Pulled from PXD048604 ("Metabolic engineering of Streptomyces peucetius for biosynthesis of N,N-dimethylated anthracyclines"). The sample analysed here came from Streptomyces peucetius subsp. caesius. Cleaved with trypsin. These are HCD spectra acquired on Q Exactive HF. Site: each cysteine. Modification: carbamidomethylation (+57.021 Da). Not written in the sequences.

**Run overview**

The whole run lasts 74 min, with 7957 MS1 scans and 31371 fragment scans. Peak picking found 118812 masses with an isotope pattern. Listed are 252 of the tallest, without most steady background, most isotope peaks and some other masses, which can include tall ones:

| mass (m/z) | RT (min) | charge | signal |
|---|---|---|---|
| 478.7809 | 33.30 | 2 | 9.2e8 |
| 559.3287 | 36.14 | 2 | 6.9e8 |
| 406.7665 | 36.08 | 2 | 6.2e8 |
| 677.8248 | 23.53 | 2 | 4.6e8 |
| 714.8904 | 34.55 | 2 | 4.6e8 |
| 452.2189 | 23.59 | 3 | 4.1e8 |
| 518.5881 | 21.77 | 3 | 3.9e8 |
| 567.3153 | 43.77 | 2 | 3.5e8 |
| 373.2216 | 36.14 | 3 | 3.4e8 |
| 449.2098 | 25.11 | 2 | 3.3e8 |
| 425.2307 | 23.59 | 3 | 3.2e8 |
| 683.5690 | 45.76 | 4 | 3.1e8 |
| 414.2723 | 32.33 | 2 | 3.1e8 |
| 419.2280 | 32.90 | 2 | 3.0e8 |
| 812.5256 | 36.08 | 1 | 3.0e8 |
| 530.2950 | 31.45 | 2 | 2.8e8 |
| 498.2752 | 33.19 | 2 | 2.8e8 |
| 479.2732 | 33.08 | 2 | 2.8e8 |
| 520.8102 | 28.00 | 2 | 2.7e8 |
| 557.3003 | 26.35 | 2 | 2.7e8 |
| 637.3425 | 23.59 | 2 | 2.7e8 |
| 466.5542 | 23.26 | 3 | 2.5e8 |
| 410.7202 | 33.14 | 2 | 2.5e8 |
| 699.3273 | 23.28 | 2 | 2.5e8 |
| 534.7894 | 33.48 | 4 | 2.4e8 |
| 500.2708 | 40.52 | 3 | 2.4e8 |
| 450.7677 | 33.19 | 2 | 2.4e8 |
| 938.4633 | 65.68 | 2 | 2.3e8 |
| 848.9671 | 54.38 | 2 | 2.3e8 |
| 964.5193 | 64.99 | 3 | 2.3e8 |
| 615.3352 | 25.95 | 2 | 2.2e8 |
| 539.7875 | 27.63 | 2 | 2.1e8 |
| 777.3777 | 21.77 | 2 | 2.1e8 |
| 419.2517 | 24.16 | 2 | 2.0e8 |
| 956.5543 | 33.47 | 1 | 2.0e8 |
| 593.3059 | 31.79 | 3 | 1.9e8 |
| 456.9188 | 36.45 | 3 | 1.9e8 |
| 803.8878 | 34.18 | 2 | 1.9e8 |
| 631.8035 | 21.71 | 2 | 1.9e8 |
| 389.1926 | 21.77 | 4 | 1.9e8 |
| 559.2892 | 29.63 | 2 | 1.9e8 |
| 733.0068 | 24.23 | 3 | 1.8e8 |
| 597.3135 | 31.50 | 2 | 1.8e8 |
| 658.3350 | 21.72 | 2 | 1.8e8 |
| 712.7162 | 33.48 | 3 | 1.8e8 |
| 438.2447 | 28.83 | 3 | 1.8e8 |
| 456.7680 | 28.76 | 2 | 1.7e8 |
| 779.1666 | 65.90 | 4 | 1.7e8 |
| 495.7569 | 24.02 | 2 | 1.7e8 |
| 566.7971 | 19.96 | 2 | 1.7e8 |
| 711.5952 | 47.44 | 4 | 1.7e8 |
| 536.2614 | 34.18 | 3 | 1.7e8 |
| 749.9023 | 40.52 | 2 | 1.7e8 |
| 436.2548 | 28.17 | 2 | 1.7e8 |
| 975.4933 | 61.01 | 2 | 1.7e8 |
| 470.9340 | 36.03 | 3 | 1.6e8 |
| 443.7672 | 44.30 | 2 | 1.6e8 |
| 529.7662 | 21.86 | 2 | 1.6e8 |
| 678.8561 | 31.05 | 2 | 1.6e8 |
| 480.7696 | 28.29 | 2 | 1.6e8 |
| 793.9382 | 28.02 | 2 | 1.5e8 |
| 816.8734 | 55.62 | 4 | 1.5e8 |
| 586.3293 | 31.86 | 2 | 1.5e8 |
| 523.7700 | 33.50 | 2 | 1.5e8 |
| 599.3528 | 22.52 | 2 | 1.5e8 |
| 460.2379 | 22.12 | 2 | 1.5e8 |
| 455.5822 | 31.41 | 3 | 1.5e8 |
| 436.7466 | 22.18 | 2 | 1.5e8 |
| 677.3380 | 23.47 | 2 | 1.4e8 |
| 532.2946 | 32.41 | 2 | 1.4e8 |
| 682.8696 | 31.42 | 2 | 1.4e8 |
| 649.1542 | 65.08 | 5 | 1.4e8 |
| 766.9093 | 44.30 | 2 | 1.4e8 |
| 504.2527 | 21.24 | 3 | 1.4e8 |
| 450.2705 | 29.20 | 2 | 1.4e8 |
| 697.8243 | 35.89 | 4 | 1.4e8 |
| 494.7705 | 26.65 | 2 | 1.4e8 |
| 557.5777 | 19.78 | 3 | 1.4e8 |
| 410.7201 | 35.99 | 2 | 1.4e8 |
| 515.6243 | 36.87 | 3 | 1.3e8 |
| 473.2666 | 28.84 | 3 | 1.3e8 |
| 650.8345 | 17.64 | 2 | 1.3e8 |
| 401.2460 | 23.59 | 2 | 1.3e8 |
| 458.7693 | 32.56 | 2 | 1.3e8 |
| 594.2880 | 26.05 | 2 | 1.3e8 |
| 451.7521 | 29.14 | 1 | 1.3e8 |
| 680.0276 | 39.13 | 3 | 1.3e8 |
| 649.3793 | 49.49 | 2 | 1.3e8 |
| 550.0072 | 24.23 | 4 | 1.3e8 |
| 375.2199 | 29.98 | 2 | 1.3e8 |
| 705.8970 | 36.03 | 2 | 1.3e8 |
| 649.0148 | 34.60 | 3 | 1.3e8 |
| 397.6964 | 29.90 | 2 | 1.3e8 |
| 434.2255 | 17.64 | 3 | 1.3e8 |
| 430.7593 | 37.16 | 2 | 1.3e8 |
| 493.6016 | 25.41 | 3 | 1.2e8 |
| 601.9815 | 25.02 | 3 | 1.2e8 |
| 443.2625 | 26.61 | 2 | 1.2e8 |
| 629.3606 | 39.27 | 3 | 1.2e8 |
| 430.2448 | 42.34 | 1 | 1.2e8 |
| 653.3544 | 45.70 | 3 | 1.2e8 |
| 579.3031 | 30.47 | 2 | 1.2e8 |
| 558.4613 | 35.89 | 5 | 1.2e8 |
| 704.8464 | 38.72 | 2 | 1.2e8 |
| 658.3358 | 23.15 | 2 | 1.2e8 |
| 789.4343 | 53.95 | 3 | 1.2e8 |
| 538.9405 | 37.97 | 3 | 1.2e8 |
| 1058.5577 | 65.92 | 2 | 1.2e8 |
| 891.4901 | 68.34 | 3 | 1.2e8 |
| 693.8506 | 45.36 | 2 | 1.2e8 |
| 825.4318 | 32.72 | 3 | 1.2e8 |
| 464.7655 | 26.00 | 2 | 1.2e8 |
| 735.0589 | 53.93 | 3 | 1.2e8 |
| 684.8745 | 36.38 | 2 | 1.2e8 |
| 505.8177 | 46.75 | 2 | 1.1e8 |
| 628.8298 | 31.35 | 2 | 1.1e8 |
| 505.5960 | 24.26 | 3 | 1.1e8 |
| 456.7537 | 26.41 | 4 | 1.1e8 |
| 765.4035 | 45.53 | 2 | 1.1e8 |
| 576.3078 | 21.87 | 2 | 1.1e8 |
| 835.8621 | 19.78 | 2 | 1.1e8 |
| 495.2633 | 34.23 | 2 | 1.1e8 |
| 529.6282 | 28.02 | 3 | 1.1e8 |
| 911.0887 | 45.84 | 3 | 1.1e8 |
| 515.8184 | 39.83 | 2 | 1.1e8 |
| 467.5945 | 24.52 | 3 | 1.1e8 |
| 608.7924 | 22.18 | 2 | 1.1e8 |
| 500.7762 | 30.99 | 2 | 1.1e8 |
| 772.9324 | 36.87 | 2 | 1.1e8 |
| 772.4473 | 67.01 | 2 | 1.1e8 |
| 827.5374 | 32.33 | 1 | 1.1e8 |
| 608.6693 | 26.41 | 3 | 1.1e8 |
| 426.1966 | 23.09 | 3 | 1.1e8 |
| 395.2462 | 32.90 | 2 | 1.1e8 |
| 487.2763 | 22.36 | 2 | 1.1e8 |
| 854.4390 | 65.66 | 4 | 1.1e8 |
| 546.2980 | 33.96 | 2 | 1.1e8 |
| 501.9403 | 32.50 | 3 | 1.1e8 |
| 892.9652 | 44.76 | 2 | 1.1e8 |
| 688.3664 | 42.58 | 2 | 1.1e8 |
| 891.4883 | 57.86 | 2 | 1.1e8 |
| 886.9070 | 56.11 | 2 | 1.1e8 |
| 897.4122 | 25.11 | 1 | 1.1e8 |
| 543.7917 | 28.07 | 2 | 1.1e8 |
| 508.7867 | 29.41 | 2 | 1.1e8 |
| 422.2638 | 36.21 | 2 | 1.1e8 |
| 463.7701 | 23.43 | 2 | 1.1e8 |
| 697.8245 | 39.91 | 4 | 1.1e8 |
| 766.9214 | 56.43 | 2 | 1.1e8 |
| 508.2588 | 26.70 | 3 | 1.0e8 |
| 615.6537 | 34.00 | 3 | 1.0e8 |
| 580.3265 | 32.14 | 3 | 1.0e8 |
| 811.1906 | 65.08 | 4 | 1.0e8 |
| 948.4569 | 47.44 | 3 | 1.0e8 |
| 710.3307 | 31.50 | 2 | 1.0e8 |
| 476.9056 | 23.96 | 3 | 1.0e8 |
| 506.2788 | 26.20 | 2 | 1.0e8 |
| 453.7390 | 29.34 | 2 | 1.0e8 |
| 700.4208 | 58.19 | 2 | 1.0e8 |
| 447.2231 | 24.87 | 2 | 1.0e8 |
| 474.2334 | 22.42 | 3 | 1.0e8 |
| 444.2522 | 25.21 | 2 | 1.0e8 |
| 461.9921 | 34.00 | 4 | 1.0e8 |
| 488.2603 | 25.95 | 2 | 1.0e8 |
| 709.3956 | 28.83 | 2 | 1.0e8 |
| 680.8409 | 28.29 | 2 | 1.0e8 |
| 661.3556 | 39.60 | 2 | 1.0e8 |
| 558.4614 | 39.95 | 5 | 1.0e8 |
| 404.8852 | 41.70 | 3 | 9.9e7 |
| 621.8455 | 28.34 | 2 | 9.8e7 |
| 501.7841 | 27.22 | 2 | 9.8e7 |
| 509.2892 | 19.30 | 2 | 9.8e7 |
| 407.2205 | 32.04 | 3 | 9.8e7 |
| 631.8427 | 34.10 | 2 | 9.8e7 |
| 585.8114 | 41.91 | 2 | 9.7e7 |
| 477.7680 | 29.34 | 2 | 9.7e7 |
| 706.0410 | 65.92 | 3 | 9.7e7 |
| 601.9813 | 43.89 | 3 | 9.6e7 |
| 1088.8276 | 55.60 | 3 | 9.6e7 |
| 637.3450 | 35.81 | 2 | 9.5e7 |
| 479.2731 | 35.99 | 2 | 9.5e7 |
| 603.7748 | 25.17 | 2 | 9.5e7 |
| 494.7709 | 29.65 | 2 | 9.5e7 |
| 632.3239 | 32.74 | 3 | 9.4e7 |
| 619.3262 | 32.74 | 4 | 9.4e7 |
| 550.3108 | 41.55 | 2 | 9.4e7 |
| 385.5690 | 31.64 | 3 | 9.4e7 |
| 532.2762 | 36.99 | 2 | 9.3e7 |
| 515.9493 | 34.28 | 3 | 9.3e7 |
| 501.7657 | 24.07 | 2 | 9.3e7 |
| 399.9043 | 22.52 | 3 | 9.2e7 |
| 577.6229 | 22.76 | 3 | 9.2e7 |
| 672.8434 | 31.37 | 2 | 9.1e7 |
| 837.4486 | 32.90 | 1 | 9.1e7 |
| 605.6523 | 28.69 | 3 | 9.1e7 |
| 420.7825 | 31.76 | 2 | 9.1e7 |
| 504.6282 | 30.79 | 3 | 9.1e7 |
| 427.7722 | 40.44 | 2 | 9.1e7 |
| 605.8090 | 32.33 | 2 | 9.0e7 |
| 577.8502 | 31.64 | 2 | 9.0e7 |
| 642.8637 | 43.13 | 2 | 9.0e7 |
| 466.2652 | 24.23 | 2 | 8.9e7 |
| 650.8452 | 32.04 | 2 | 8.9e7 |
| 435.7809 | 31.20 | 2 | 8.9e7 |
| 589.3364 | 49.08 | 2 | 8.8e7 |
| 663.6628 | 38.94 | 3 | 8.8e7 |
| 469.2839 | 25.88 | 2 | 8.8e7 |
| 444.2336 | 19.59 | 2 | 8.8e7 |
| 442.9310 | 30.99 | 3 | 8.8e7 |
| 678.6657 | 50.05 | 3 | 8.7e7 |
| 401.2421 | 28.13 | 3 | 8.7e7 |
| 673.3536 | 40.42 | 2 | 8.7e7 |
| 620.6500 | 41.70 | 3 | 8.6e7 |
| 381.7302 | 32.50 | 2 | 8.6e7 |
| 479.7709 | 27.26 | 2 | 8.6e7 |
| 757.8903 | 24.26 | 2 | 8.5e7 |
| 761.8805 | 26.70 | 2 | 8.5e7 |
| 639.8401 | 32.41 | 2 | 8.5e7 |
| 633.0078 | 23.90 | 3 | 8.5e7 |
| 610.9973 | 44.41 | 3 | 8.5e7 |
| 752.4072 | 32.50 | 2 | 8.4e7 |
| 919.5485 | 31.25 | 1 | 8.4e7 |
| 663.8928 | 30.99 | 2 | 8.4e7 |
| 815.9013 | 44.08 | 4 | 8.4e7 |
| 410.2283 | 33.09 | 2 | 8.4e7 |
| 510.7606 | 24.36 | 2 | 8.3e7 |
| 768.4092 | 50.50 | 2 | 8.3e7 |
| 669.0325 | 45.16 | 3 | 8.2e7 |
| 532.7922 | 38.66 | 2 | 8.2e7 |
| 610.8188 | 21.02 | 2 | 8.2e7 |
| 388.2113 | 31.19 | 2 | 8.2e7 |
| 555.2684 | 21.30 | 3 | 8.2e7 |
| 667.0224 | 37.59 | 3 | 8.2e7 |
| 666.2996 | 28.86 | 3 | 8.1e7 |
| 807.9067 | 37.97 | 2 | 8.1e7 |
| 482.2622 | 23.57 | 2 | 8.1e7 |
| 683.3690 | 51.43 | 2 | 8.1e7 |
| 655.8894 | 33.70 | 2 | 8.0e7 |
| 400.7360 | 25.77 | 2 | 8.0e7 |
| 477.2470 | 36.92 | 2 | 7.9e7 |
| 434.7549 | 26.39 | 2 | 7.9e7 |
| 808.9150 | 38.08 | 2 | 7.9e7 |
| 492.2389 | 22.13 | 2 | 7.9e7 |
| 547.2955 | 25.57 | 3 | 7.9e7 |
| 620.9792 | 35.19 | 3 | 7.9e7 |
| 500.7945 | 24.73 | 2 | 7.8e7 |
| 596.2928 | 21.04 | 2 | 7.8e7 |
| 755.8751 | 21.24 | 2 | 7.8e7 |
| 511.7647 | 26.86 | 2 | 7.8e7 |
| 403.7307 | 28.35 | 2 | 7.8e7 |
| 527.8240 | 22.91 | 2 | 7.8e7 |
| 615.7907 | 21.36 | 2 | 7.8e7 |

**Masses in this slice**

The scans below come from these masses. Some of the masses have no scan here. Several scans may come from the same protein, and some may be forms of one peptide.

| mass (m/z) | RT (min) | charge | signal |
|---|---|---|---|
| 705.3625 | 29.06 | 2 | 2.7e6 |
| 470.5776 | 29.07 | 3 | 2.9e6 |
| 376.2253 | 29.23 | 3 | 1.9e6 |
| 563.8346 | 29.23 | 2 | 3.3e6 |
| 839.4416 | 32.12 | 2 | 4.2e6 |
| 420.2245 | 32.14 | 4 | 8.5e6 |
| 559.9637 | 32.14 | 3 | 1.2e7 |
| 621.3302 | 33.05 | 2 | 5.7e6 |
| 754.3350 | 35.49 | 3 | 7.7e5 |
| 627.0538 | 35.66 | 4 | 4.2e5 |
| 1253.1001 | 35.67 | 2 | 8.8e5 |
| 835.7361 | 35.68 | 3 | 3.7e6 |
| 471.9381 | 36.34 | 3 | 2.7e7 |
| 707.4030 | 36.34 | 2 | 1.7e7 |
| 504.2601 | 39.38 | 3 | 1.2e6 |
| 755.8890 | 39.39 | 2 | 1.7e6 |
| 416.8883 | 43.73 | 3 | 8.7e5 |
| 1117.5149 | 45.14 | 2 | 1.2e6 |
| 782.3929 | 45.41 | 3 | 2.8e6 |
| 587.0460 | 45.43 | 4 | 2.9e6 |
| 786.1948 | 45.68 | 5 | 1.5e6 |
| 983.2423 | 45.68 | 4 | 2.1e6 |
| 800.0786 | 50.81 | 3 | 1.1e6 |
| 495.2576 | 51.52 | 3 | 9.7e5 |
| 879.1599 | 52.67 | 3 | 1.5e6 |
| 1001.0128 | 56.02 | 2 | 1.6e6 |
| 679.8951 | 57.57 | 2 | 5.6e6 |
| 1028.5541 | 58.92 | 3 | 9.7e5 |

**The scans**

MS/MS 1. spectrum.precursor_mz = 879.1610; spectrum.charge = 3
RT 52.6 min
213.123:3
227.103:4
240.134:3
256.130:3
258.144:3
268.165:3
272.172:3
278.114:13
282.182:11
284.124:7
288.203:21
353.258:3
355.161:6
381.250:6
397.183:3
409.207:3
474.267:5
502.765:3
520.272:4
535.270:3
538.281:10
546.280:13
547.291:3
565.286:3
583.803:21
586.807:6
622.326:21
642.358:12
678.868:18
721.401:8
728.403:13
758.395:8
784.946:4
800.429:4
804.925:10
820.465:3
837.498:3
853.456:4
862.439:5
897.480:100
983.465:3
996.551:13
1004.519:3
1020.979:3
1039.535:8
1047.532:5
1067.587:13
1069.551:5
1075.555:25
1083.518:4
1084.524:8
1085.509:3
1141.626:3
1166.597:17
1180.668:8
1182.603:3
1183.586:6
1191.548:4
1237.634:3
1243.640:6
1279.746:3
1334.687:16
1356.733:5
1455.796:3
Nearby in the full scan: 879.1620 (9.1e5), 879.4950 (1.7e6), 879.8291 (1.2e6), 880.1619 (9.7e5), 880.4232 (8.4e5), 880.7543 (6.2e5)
Match: RPEPVAAPEGAPALVLAVPGTPAPTTR - 99%
Assignments: 227.10 = PE internal, 240.13 = AAP internal, 256.13 = PGT internal, 268.17 = PVA internal, 282.18 = PAL internal, 284.12 = PEG internal, 355.16 = APEG internal, 381.25 = PALV internal, 474.27 = y4, 502.77 = b10^2, 538.28 = b11^2, 586.81 = b12^2, 622.33 = b13^2, 642.36 = y6, 678.87 = b14^2, 721.40 = b7, 728.40 = b15^2, 784.95 = b16^2, 800.43 = y8, 820.47 = b17^2, 897.48 = y9, 996.55 = y10, 1004.52 = b10, 1067.59 = y11, 1075.56 = b11, 1180.67 = y12, 1243.64 = b13, 1279.75 = y13, 1356.73 = b14, 1455.80 = b15

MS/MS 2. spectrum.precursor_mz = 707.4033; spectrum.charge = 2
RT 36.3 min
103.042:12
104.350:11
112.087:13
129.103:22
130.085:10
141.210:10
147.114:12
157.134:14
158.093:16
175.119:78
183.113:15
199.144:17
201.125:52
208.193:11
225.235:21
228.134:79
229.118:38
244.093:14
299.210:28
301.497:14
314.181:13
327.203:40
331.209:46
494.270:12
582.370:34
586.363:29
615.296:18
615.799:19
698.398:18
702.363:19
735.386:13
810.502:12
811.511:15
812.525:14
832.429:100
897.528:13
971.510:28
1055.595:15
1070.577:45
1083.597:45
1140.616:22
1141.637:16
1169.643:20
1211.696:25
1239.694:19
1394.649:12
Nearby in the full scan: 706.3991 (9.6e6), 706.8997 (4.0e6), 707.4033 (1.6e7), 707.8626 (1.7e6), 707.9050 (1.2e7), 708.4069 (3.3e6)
Match: AGVVVRPFAGEGVR - 99%
Assignments: 112.09 = imm(R-NH3), 158.09 = y1-NH3, 175.12 = y1, 199.14 = VV internal, 228.13 = b3, 244.09 = GEG internal, 299.21 = a4, 314.18 = y3-NH3, 327.20 = b4, 331.21 = y3, 582.37 = b6, 698.40 = prec-H2O^2, 735.39 = y7, 832.43 = y8, 897.53 = b9, 971.51 = y9-NH3, 1055.60 = a11, 1070.58 = y10-NH3, 1083.60 = b11, 1140.62 = b12, 1169.64 = y11-NH3, 1211.70 = a13, 1239.69 = b13

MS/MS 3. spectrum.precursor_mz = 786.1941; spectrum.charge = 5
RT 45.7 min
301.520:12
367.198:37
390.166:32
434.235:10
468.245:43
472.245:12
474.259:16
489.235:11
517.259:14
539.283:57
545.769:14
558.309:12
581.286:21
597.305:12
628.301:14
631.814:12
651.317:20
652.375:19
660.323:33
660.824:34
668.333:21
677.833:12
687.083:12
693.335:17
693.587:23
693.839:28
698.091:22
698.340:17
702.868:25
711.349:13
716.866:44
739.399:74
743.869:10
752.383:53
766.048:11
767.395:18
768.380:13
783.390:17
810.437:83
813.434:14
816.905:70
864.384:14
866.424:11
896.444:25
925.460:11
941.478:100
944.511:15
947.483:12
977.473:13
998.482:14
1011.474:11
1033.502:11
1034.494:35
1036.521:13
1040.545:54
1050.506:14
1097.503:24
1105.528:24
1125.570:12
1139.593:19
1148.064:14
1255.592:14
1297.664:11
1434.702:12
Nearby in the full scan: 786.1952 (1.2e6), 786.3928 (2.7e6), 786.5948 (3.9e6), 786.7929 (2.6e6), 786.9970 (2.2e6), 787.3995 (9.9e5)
Match: KAYAYAVEHGATGIAEPYEVKDEHGTVVMASIATYGK - 99%
Assignments: 367.20 = y3, 390.17 = EPY internal, 434.24 = b4, 468.25 = y4, 489.24 = PYEV internal, 517.26 = b9^2, 539.28 = y5, 545.77 = b10^2, 581.29 = b11^2, 597.31 = b5, 631.81 = b12^2, 651.32 = b6-NH3, 652.38 = y6, 660.32 = b13^2, 660.82 = b13^2+i, 668.33 = b6, 716.87 = b14^2, 739.40 = y7, 743.87 = b15-NH3^2, 752.38 = b15^2, 810.44 = y8, 816.91 = b16^2, 896.44 = b8, 941.48 = y9, 1011.47 = b19^2, 1033.50 = b9, 1040.55 = y10, 1148.06 = y21^2, 1297.66 = y13

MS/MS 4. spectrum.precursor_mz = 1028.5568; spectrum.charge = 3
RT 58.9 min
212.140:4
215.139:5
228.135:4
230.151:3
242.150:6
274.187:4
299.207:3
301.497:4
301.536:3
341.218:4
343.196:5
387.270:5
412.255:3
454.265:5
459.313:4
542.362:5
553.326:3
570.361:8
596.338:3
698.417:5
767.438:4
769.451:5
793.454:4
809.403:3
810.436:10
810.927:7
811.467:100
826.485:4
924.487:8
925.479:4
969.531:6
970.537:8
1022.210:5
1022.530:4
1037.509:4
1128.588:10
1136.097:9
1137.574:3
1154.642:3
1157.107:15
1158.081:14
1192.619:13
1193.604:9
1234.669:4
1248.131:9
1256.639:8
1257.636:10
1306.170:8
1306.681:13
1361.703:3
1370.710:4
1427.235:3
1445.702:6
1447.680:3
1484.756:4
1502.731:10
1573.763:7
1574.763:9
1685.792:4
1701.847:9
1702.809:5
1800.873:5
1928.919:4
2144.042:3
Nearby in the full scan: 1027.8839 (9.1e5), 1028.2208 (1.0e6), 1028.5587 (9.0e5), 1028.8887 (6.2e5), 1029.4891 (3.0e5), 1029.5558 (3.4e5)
Match: unassigned

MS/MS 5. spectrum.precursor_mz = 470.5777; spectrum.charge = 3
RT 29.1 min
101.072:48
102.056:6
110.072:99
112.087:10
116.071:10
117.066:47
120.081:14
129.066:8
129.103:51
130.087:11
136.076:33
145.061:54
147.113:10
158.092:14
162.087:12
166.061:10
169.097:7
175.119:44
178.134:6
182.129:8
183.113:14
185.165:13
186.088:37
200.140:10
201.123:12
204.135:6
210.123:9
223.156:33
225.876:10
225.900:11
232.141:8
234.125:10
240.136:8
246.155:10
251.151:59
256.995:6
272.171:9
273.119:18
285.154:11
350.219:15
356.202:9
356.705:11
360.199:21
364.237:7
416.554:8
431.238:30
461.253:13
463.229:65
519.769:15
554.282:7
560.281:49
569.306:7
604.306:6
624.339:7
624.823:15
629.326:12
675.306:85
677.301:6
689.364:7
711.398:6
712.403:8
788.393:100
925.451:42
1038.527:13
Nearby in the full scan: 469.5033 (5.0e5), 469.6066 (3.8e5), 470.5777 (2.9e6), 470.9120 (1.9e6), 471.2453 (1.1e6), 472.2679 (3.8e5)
Match: SGQVLHLDEANAR - 99%
Assignments: 101.07 = imm(Q), 102.06 = imm(E), 110.07 = imm(H), 112.09 = imm(R-NH3), 117.07 = a2, 145.06 = b2, 158.09 = y1-NH3, 175.12 = y1, 186.09 = GQ internal, 223.16 = LH-CO internal, 246.16 = y2, 251.15 = LH internal, 273.12 = b3, 285.15 = GQV internal, 350.22 = VLH internal, 360.20 = y3, 364.24 = LHL internal, 431.24 = y4, 463.23 = y8^2, 519.77 = y9^2, 560.28 = y5, 569.31 = y10^2, 624.82 = y11-NH3^2, 675.31 = y6, 788.39 = y7, 925.45 = y8, 1038.53 = y9

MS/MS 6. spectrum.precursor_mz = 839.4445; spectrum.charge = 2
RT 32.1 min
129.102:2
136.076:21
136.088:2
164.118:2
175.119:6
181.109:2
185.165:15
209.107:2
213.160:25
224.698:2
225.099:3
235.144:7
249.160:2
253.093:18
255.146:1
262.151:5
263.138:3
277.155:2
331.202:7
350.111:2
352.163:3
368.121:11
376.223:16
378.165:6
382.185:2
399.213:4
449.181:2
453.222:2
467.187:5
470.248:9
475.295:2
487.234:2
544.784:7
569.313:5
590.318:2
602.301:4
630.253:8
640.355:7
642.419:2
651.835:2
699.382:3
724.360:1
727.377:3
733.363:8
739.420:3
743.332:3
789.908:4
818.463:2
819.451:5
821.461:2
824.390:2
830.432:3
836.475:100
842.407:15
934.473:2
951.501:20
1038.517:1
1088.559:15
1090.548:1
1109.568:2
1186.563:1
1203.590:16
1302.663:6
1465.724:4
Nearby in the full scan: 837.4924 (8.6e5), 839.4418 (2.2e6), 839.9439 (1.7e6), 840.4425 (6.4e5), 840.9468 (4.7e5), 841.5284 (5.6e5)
Match: VLYVDHDPVAVAHSR - 99%
Assignments: 136.08 = imm(Y), 175.12 = y1, 185.17 = a2, 213.16 = b2, 225.10 = HS internal, 235.14 = YV-CO internal, 249.16 = LY-CO internal, 253.09 = DH internal, 262.15 = y2, 263.14 = YV internal, 277.16 = LY internal, 352.16 = VDH internal, 368.12 = DHD internal, 376.22 = b3, 378.17 = YVD internal, 382.19 = y3-NH3, 399.21 = y3, 453.22 = y4-NH3, 467.19 = VDHD internal, 470.25 = y4, 475.30 = b4, 544.78 = y10^2, 569.31 = y5, 590.32 = b5, 602.30 = y11^2, 640.36 = y6, 651.84 = y12^2, 699.38 = a6, 724.36 = y13-H2O^2, 727.38 = b6, 733.36 = y13^2, 739.42 = y7, 789.91 = y14^2, 818.46 = y8-H2O, 819.45 = y8-NH3, 824.39 = b7-H2O, 830.43 = prec-H2O^2, 836.48 = y8, 842.41 = b7, 934.47 = y9-NH3, 951.50 = y9, 1038.52 = b9, 1088.56 = y10, 1109.57 = b10, 1186.56 = y11-NH3, 1203.59 = y11, 1302.66 = y12, 1465.72 = y13

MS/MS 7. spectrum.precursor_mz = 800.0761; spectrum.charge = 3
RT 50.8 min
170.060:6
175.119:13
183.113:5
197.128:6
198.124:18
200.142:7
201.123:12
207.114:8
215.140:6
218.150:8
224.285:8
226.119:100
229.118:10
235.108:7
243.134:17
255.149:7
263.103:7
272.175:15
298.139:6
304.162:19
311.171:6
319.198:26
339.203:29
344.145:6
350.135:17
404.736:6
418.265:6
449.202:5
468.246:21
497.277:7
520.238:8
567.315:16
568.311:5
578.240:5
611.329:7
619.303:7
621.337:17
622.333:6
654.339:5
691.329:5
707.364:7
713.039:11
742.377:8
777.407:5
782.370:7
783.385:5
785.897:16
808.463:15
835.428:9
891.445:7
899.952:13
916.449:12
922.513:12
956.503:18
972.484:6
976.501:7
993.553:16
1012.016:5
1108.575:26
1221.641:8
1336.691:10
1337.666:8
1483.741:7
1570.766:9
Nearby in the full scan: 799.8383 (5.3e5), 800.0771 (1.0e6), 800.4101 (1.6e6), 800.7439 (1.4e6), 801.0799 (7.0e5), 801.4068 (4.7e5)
Match: unknown

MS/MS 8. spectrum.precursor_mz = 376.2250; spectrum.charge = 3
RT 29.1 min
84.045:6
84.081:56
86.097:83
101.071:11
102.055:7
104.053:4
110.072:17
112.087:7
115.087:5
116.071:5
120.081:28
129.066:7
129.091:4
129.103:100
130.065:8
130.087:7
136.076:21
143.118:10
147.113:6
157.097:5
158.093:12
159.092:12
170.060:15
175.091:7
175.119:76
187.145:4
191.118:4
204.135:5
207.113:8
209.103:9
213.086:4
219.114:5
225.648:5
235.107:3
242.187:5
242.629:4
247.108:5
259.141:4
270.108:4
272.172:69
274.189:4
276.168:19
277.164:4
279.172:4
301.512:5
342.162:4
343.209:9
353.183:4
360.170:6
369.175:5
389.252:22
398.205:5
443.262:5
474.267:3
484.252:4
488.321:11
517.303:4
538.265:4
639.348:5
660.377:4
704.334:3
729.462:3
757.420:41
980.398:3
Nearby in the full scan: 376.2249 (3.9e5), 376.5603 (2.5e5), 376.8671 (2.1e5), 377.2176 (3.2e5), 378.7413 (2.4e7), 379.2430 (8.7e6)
Match: AGLKPGDVITR - 99%
Assignments: 84.08 = imm(K-NH3), 86.10 = imm(L/I), 101.07 = a2, 112.09 = imm(R-NH3), 129.07 = b2, 158.09 = y1-NH3, 175.12 = y1, 259.14 = y2-NH3, 270.11 = PGD internal, 276.17 = y2, 369.18 = PGDV internal, 389.25 = y3, 398.21 = KPGD internal, 443.26 = y8^2, 488.32 = y4, 639.35 = b7, 757.42 = y7

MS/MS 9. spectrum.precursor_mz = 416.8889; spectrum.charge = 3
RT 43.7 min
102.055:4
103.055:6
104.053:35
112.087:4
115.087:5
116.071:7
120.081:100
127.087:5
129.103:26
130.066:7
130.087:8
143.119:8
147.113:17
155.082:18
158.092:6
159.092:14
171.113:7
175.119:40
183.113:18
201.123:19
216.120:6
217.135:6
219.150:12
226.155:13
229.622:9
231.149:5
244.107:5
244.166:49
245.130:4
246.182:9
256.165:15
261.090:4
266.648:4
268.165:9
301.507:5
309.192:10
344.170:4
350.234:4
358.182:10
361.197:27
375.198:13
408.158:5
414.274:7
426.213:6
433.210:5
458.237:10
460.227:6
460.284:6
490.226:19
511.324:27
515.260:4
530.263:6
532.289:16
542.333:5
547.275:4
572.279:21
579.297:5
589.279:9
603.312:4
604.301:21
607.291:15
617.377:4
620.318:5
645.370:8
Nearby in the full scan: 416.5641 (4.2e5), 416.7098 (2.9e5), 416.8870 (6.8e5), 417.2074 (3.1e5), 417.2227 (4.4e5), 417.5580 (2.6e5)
Match: KAMEFMPGLPK - 99%
Assignments: 102.06 = imm(E), 104.05 = imm(M), 120.08 = imm(F), 129.10 = y1-H2O, 130.09 = y1-NH3, 147.11 = y1, 183.11 = b2-NH3, 226.16 = y2-H2O, 244.17 = y2, 256.17 = y5^2, 268.17 = PGL internal, 408.16 = MEF internal, 414.27 = y4, 460.23 = b4, 511.32 = y5, 579.30 = a5, 589.28 = b5-H2O, 607.29 = b5

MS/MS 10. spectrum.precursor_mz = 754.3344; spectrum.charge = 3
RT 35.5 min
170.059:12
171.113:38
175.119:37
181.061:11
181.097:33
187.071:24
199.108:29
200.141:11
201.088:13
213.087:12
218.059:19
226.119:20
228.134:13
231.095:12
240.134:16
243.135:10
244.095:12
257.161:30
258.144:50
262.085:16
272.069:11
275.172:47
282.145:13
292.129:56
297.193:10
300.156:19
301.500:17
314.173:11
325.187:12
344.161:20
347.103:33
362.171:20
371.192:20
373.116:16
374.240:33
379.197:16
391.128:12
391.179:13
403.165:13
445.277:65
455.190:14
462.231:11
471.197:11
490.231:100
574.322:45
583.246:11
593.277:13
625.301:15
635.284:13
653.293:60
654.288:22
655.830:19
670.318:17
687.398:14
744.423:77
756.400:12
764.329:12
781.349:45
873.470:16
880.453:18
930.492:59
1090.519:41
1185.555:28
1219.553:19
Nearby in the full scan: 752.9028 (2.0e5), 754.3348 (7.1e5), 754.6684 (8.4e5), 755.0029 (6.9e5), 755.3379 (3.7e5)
Match: PTYQYQCTECGEGLEAVQK - 99%
Assignments: 171.11 = a2, 181.10 = b2-H2O, 187.07 = GE internal, 199.11 = b2, 200.14 = VQ-CO internal, 201.09 = EA internal, 218.06 = CG internal, 228.13 = VQ internal, 243.14 = LE internal, 244.10 = GEG internal, 257.16 = y2-H2O, 258.14 = y2-NH3, 262.09 = CT internal, 275.17 = y2, 282.15 = EGL-H2O internal, 292.13 = YQ internal, 300.16 = EGL internal, 314.17 = LEA internal, 344.16 = b3-H2O, 347.10 = ECG internal, 362.17 = b3, 371.19 = GLEA internal, 373.12 = CTE-H2O internal, 374.24 = y3, 391.13 = CTE internal, 445.28 = y4, 455.19 = YQY internal, 490.23 = b4, 574.32 = y5, 625.30 = a5, 635.28 = b5-H2O, 653.29 = b5, 687.40 = y6, 744.42 = y7, 764.33 = b6-NH3, 781.35 = b6, 873.47 = y8, 930.49 = y9, 1090.52 = y10, 1219.55 = y11

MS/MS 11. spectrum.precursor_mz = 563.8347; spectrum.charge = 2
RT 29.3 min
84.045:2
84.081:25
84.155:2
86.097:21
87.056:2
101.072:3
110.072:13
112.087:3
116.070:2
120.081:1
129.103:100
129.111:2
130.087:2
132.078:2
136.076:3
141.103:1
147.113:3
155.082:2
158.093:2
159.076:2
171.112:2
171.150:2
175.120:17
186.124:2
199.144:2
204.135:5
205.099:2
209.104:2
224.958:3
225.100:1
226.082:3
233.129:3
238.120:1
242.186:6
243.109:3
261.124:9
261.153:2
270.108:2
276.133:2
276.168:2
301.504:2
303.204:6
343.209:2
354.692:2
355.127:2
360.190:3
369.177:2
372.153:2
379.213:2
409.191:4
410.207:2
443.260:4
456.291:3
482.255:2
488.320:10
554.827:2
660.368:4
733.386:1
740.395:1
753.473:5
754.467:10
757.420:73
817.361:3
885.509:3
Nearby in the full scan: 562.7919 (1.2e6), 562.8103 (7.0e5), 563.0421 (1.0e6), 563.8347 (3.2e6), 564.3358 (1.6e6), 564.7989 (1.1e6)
The same neutral mass as scan 8, in a different charge state and at about the same time. The peaks in common include scan 8's y1, y2, y4, y7 and y8^2.
Match: AGLKPGDVITR - 99%
Assignments: 84.08 = imm(K-NH3), 86.10 = imm(L/I), 101.07 = a2, 112.09 = imm(R-NH3), 158.09 = y1-NH3, 175.12 = y1, 270.11 = PGD internal, 276.17 = y2, 369.18 = PGDV internal, 379.21 = y7^2, 443.26 = y8^2, 488.32 = y4, 554.83 = prec-H2O^2, 660.37 = y6, 740.40 = y7-NH3, 757.42 = y7, 885.51 = y8

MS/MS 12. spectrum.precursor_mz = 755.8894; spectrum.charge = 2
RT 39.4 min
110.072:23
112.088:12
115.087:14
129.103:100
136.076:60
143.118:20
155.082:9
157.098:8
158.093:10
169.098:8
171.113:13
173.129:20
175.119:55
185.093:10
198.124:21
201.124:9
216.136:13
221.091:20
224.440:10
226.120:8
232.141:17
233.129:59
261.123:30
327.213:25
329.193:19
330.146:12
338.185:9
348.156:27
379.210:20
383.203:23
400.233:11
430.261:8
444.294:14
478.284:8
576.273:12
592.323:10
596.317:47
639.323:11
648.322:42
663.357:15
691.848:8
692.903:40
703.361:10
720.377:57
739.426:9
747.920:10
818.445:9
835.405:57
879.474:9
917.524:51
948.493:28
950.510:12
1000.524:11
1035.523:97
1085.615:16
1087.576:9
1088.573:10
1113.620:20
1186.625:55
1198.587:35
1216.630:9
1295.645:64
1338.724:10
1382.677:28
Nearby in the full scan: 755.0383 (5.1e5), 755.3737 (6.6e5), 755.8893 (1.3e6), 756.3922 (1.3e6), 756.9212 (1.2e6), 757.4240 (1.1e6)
Match: KSPYSIDQNVFGR - 99%
Assignments: 112.09 = imm(R-NH3), 136.08 = imm(Y), 157.10 = SP-CO internal, 158.09 = y1-NH3, 173.13 = SI-CO internal, 175.12 = y1, 185.09 = SP internal, 198.12 = b2-H2O, 201.12 = SI internal, 216.14 = b2, 232.14 = y2, 233.13 = PY-CO internal, 261.12 = PY internal, 330.15 = SPY-H2O internal, 348.16 = SPY internal, 379.21 = y3, 478.28 = y4, 592.32 = y5, 639.32 = y11-H2O^2, 648.32 = y11^2, 691.85 = y12^2, 703.36 = y6-NH3, 720.38 = y6, 835.41 = y7, 948.49 = y8, 1035.52 = y9, 1198.59 = y10, 1295.65 = y11, 1382.68 = y12

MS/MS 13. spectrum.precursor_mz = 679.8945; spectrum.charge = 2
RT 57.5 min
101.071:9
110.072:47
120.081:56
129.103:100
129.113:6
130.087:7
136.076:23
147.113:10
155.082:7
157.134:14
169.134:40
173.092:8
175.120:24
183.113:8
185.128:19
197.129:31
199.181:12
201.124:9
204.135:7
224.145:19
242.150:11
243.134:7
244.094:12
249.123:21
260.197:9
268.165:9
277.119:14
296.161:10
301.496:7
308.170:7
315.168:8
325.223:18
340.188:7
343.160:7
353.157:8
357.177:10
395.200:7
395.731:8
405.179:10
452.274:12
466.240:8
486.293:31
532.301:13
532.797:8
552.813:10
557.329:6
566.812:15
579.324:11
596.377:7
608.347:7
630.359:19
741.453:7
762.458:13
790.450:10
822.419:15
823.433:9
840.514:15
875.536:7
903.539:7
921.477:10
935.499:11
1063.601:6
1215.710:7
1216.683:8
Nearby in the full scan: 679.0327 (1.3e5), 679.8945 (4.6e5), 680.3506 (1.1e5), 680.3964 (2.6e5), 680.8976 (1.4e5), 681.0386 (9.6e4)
Match: FEAGIVALAPELK picked at isotope +1 - 95%
Assignments: 120.08 = imm(F), 129.10 = y1-H2O, 130.09 = y1-NH3, 147.11 = y1, 242.15 = AGI internal, 249.12 = a2, 260.20 = y2, 277.12 = b2, 340.19 = PEL internal, 405.18 = b4, 486.29 = y4, 557.33 = y5, 741.45 = y7, 840.51 = y8

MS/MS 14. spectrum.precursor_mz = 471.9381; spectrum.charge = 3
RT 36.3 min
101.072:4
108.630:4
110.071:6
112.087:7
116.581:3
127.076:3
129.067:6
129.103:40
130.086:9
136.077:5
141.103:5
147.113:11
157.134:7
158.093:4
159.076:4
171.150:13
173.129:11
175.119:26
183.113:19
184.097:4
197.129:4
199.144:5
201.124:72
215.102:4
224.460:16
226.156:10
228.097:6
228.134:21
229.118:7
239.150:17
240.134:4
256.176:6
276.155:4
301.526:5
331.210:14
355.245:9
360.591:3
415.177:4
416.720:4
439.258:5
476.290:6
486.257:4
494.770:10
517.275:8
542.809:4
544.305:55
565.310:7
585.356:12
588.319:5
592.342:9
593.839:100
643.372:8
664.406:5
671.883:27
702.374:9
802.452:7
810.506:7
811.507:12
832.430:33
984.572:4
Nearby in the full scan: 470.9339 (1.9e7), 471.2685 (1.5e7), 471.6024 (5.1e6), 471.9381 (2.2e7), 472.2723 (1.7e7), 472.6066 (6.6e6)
The same neutral mass as scan 2, at another charge and at about the same time. Recurring here: that scan's b3, y1, y3 and y8.
Match: AGVVVRPFAGEGVR - 99%
Assignments: 101.07 = a2, 112.09 = imm(R-NH3), 129.07 = b2, 158.09 = y1-NH3, 171.15 = VV-CO internal, 175.12 = y1, 199.14 = VV internal, 228.13 = b3, 256.18 = y2-H2O, 331.21 = y3, 355.25 = VVR internal, 416.72 = y8^2, 486.26 = y9-NH3^2, 494.77 = y9^2, 517.28 = y5, 544.31 = y10^2, 593.84 = y11^2, 643.37 = y12^2, 671.88 = y13^2, 832.43 = y8

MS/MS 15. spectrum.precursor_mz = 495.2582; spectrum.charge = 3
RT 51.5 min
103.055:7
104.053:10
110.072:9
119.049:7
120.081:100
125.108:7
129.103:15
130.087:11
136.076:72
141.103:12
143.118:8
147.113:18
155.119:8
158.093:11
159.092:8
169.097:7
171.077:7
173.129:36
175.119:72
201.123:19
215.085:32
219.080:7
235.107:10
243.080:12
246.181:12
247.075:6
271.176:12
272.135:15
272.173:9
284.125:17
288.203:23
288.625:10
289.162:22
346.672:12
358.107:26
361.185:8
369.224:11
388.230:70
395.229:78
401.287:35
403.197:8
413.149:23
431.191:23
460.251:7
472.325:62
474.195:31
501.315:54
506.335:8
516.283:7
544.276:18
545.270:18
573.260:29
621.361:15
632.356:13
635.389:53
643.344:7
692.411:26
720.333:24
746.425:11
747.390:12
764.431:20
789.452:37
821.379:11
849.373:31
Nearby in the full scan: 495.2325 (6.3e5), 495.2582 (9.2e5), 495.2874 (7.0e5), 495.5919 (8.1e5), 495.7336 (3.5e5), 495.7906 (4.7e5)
Match: SDRDVFEYALLR - 99%
Assignments: 120.08 = imm(F), 136.08 = imm(Y), 158.09 = y1-NH3, 175.12 = y1, 235.11 = YA internal, 271.18 = y2-NH3, 272.14 = DR internal, 288.20 = y2, 401.29 = y3, 472.33 = y4, 474.20 = b4, 545.27 = a5, 573.26 = b5, 635.39 = y5, 720.33 = b6, 746.43 = y6-H2O, 764.43 = y6, 821.38 = a7, 849.37 = b7

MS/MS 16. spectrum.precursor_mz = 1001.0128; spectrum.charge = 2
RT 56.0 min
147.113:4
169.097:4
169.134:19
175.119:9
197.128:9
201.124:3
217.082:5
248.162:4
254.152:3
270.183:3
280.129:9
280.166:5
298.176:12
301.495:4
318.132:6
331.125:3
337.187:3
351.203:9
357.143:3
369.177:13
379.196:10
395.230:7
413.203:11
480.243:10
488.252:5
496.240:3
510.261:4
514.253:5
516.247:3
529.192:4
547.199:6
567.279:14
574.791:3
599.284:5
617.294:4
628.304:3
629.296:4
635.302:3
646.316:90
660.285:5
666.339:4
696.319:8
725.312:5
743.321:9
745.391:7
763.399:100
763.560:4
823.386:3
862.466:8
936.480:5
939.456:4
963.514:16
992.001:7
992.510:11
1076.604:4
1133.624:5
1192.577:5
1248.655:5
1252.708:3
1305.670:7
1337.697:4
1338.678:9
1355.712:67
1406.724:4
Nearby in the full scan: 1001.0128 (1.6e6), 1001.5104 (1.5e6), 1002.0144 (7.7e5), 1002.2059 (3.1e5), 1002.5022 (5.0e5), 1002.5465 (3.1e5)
Match: no reliable match

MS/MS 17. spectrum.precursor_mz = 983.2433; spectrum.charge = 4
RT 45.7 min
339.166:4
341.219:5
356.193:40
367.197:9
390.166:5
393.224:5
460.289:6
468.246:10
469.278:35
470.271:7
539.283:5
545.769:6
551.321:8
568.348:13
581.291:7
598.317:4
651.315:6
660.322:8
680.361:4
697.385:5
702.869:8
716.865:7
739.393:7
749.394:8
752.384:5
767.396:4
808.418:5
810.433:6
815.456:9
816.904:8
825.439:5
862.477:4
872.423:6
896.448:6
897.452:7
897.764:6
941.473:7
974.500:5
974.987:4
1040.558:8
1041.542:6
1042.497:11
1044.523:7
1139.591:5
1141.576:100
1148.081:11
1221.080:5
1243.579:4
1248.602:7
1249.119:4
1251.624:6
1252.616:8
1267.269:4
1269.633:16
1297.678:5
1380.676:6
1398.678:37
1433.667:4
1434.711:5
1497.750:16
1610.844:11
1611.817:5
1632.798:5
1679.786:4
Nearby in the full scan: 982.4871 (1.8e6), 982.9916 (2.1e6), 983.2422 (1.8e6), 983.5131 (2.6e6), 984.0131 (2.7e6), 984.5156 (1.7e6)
Match: KAYAYAVEHGATGIAEPYEVKDEHGTVVMASIATYGK picked at isotope +3 - 90%
Assignments: 367.20 = y3, 390.17 = EPY internal, 468.25 = y4, 539.28 = y5, 545.77 = b10^2, 581.29 = b11^2, 651.32 = b6-NH3, 660.32 = b13^2, 716.87 = b14^2, 739.39 = y7, 749.39 = b7-H2O, 752.38 = b15^2, 810.43 = y8, 816.90 = b16^2, 896.45 = b8, 897.45 = b8+i, 941.47 = y9, 1148.08 = y21^2, 1297.68 = y13, 1632.80 = b16

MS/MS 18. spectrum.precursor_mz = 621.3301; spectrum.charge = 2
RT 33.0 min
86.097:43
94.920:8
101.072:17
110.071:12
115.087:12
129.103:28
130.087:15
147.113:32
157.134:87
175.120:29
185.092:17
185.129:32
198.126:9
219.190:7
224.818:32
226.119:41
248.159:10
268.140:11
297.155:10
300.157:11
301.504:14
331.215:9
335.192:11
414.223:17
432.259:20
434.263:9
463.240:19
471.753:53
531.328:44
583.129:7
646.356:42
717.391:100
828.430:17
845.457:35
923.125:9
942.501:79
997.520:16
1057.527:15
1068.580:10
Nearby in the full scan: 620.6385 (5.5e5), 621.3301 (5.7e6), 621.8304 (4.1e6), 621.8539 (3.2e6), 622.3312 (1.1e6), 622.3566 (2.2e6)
Match: ALDPQADVTGVR - 99%
Assignments: 86.10 = imm(L/I), 101.07 = imm(Q), 157.13 = a2, 175.12 = y1, 185.13 = b2, 198.13 = PQ-CO internal, 226.12 = PQ internal, 297.16 = PQA internal, 300.16 = b3, 331.22 = y3, 414.22 = y8-H2O^2, 432.26 = y4, 463.24 = y9-NH3^2, 471.75 = y9^2, 531.33 = y5, 646.36 = y6, 717.39 = y7, 828.43 = y8-NH3, 845.46 = y8, 942.50 = y9, 1057.53 = y10

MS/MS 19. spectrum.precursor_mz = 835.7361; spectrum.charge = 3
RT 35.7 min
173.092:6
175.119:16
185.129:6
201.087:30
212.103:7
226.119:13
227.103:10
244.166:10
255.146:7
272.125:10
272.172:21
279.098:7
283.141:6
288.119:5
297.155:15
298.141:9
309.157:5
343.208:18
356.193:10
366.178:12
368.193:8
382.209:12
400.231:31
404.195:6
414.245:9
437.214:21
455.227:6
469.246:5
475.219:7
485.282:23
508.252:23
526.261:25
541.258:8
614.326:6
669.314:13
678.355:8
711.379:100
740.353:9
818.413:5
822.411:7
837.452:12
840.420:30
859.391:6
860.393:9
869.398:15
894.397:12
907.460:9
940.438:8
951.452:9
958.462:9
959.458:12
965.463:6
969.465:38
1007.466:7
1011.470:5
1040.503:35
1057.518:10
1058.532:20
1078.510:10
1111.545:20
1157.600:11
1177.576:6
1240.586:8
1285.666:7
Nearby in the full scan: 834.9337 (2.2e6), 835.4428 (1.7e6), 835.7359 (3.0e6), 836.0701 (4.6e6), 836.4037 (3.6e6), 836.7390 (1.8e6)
Match: ASAPAGAPAGGVSAEAEAAEEPEAAAPR - 99%
Assignments: 173.09 = AE-CO internal, 175.12 = y1, 201.09 = AE internal, 212.10 = b3-H2O, 226.12 = PAG internal, 227.10 = EP internal, 255.15 = y2-NH3, 272.13 = AEA internal, 272.17 = y2, 283.14 = PAGG internal, 288.12 = SAE internal, 297.16 = APAG internal, 298.14 = PEA internal, 309.16 = b4-H2O, 343.21 = y3, 356.19 = y7^2, 382.21 = PAGGV internal, 414.25 = y4, 437.21 = b6-H2O, 455.23 = b6, 485.28 = y5, 508.25 = b7-H2O, 526.26 = b7, 614.33 = y6, 711.38 = y7, 822.41 = y8-H2O, 840.42 = y8, 869.40 = y18-NH3^2, 907.46 = b12, 951.45 = y9-H2O, 969.47 = y9, 1040.50 = y10, 1111.55 = y11, 1240.59 = y12

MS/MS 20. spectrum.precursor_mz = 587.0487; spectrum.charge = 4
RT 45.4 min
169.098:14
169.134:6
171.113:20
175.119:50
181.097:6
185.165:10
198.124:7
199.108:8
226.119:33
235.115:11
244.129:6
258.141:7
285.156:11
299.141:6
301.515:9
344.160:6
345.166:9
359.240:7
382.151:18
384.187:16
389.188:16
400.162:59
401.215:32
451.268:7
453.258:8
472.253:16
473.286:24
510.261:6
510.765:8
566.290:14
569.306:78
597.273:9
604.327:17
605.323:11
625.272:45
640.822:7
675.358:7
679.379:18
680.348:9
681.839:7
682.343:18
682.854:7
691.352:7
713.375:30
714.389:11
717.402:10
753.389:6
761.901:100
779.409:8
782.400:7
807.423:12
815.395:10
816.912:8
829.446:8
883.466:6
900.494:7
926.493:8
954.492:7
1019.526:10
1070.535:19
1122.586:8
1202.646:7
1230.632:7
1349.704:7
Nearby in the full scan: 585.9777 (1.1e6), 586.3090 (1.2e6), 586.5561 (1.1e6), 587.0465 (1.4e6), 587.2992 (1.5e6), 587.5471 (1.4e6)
Match: DFHPQPTPGAARPWAFPAPER - 99%
Assignments: 169.10 = PA internal, 171.11 = PT-CO internal, 175.12 = y1, 181.10 = PT-H2O internal, 198.12 = PQ-CO internal, 199.11 = PT internal, 226.12 = PQ internal, 285.16 = y5^2, 382.15 = b3-H2O, 384.19 = y3-NH3, 400.16 = b3, 401.22 = y3, 453.26 = PGAAR internal, 472.25 = y4, 569.31 = y5, 625.27 = b5, 713.38 = y13^2, 753.39 = y14-NH3^2, 761.90 = y14^2, 815.40 = b15^2, 1070.54 = y9

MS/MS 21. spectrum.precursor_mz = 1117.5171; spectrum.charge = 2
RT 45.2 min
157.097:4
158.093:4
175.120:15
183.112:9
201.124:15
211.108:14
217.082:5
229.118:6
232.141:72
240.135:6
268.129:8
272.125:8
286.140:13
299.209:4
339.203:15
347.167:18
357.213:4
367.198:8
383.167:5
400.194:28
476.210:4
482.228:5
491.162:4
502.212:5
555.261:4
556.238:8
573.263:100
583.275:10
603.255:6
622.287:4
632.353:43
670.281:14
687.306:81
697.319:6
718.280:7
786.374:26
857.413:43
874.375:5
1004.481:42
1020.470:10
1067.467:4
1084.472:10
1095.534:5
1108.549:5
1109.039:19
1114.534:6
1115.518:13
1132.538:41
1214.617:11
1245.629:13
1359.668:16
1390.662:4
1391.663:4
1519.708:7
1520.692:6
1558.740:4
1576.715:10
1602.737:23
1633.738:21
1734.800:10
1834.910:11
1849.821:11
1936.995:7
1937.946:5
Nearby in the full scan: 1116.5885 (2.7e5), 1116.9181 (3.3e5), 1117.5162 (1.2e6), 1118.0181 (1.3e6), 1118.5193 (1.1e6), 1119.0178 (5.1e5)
Match: EVGVDTGGCNIQFAVNPEDGR - 99%
Assignments: 157.10 = VG internal, 158.09 = y1-NH3, 175.12 = y1, 201.12 = a2, 211.11 = b2-H2O, 217.08 = DT internal, 229.12 = b2, 232.14 = y2, 268.13 = b3-H2O, 272.13 = GVD internal, 286.14 = b3, 347.17 = y3, 367.20 = b4-H2O, 476.21 = y4, 482.23 = b5-H2O, 556.24 = y5-NH3, 573.26 = y5, 583.28 = b6-H2O, 670.28 = y6-NH3, 687.31 = y6, 697.32 = b8-H2O, 786.37 = y7, 857.41 = y8, 1004.48 = y9, 1084.47 = b11-H2O, 1114.53 = y10-H2O, 1115.52 = y10-NH3, 1132.54 = y10, 1245.63 = y11, 1359.67 = y12, 1519.71 = y13, 1576.72 = y14, 1633.74 = y15, 1734.80 = y16, 1849.82 = y17

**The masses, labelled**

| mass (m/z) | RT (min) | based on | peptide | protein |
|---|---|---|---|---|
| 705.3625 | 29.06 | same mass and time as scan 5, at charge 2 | SGQVLHLDEANAR | - |
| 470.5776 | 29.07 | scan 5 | SGQVLHLDEANAR | - |
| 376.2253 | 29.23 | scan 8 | AGLKPGDVITR | - |
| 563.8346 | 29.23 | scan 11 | AGLKPGDVITR | - |
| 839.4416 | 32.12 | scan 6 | VLYVDHDPVAVAHSR | SAM-dependent methyltransferase (A0ABY6IJR4) |
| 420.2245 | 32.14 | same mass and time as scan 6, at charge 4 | VLYVDHDPVAVAHSR | SAM-dependent methyltransferase (A0ABY6IJR4) |
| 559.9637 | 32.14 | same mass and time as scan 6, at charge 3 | VLYVDHDPVAVAHSR | SAM-dependent methyltransferase (A0ABY6IJR4) |
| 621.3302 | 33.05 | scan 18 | ALDPQADVTGVR | DUF3037 domain-containing protein (A0ABY6I1V1) |
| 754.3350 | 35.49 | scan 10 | PTYQYQCTECGEGLEAVQK | - |
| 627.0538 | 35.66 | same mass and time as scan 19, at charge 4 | ASAPAGAPAGGVSAEAEAAEEPEAAAPR | - |
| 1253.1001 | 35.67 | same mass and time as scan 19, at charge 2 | ASAPAGAPAGGVSAEAEAAEEPEAAAPR | - |
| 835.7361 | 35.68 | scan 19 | ASAPAGAPAGGVSAEAEAAEEPEAAAPR | - |
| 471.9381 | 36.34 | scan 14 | AGVVVRPFAGEGVR | - |
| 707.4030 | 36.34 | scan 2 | AGVVVRPFAGEGVR | - |
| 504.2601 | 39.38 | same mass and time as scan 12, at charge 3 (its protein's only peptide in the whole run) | KSPYSIDQNVFGR | argG (rests on one peptide) |
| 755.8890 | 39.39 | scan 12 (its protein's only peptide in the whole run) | KSPYSIDQNVFGR | argG (rests on one peptide) |
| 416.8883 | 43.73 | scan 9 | KAMEFMPGLPK | SAM-dependent methyltransferase (A0ABY6IJR4) |
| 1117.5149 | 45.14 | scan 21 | EVGVDTGGCNIQFAVNPEDGR | - |
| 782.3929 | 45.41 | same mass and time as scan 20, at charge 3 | DFHPQPTPGAARPWAFPAPER | - |
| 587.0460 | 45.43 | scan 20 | DFHPQPTPGAARPWAFPAPER | - |
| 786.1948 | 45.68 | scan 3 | KAYAYAVEHGATGIAEPYEVKDEHGTVVMASIATYGK | - |
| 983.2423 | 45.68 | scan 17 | KAYAYAVEHGATGIAEPYEVKDEHGTVVMASIATYGK picked at isotope +3 | - |
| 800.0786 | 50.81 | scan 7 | unknown | - |
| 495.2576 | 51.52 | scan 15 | SDRDVFEYALLR | DUF3037 domain-containing protein (A0ABY6I1V1) |
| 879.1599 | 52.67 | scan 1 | RPEPVAAPEGAPALVLAVPGTPAPTTR | - |
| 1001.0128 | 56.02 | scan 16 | unknown | - |
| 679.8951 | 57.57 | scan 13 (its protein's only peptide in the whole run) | FEAGIVALAPELK picked at isotope +1 | argG (rests on one peptide) |
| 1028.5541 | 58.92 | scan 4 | unknown | - |

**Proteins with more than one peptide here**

- Scans 6 and 9: 2 peptides of SAM-dependent methyltransferase (OGH68_33730, A0ABY6IJR4). These scans cover residues 41-51 and 101-115 of its 269 residues.
- Scans 12 and 13: 2 peptides of Argininosuccinate synthase (argG, A0ABY6I5K6). These scans cover residues 128-140 and 171-183 of its 398 residues.
- Scans 15 and 18: 2 peptides of DUF3037 domain-containing protein (OGH68_05395, A0ABY6I1V1). These scans cover residues 2-13 and 51-62 of its 127 residues.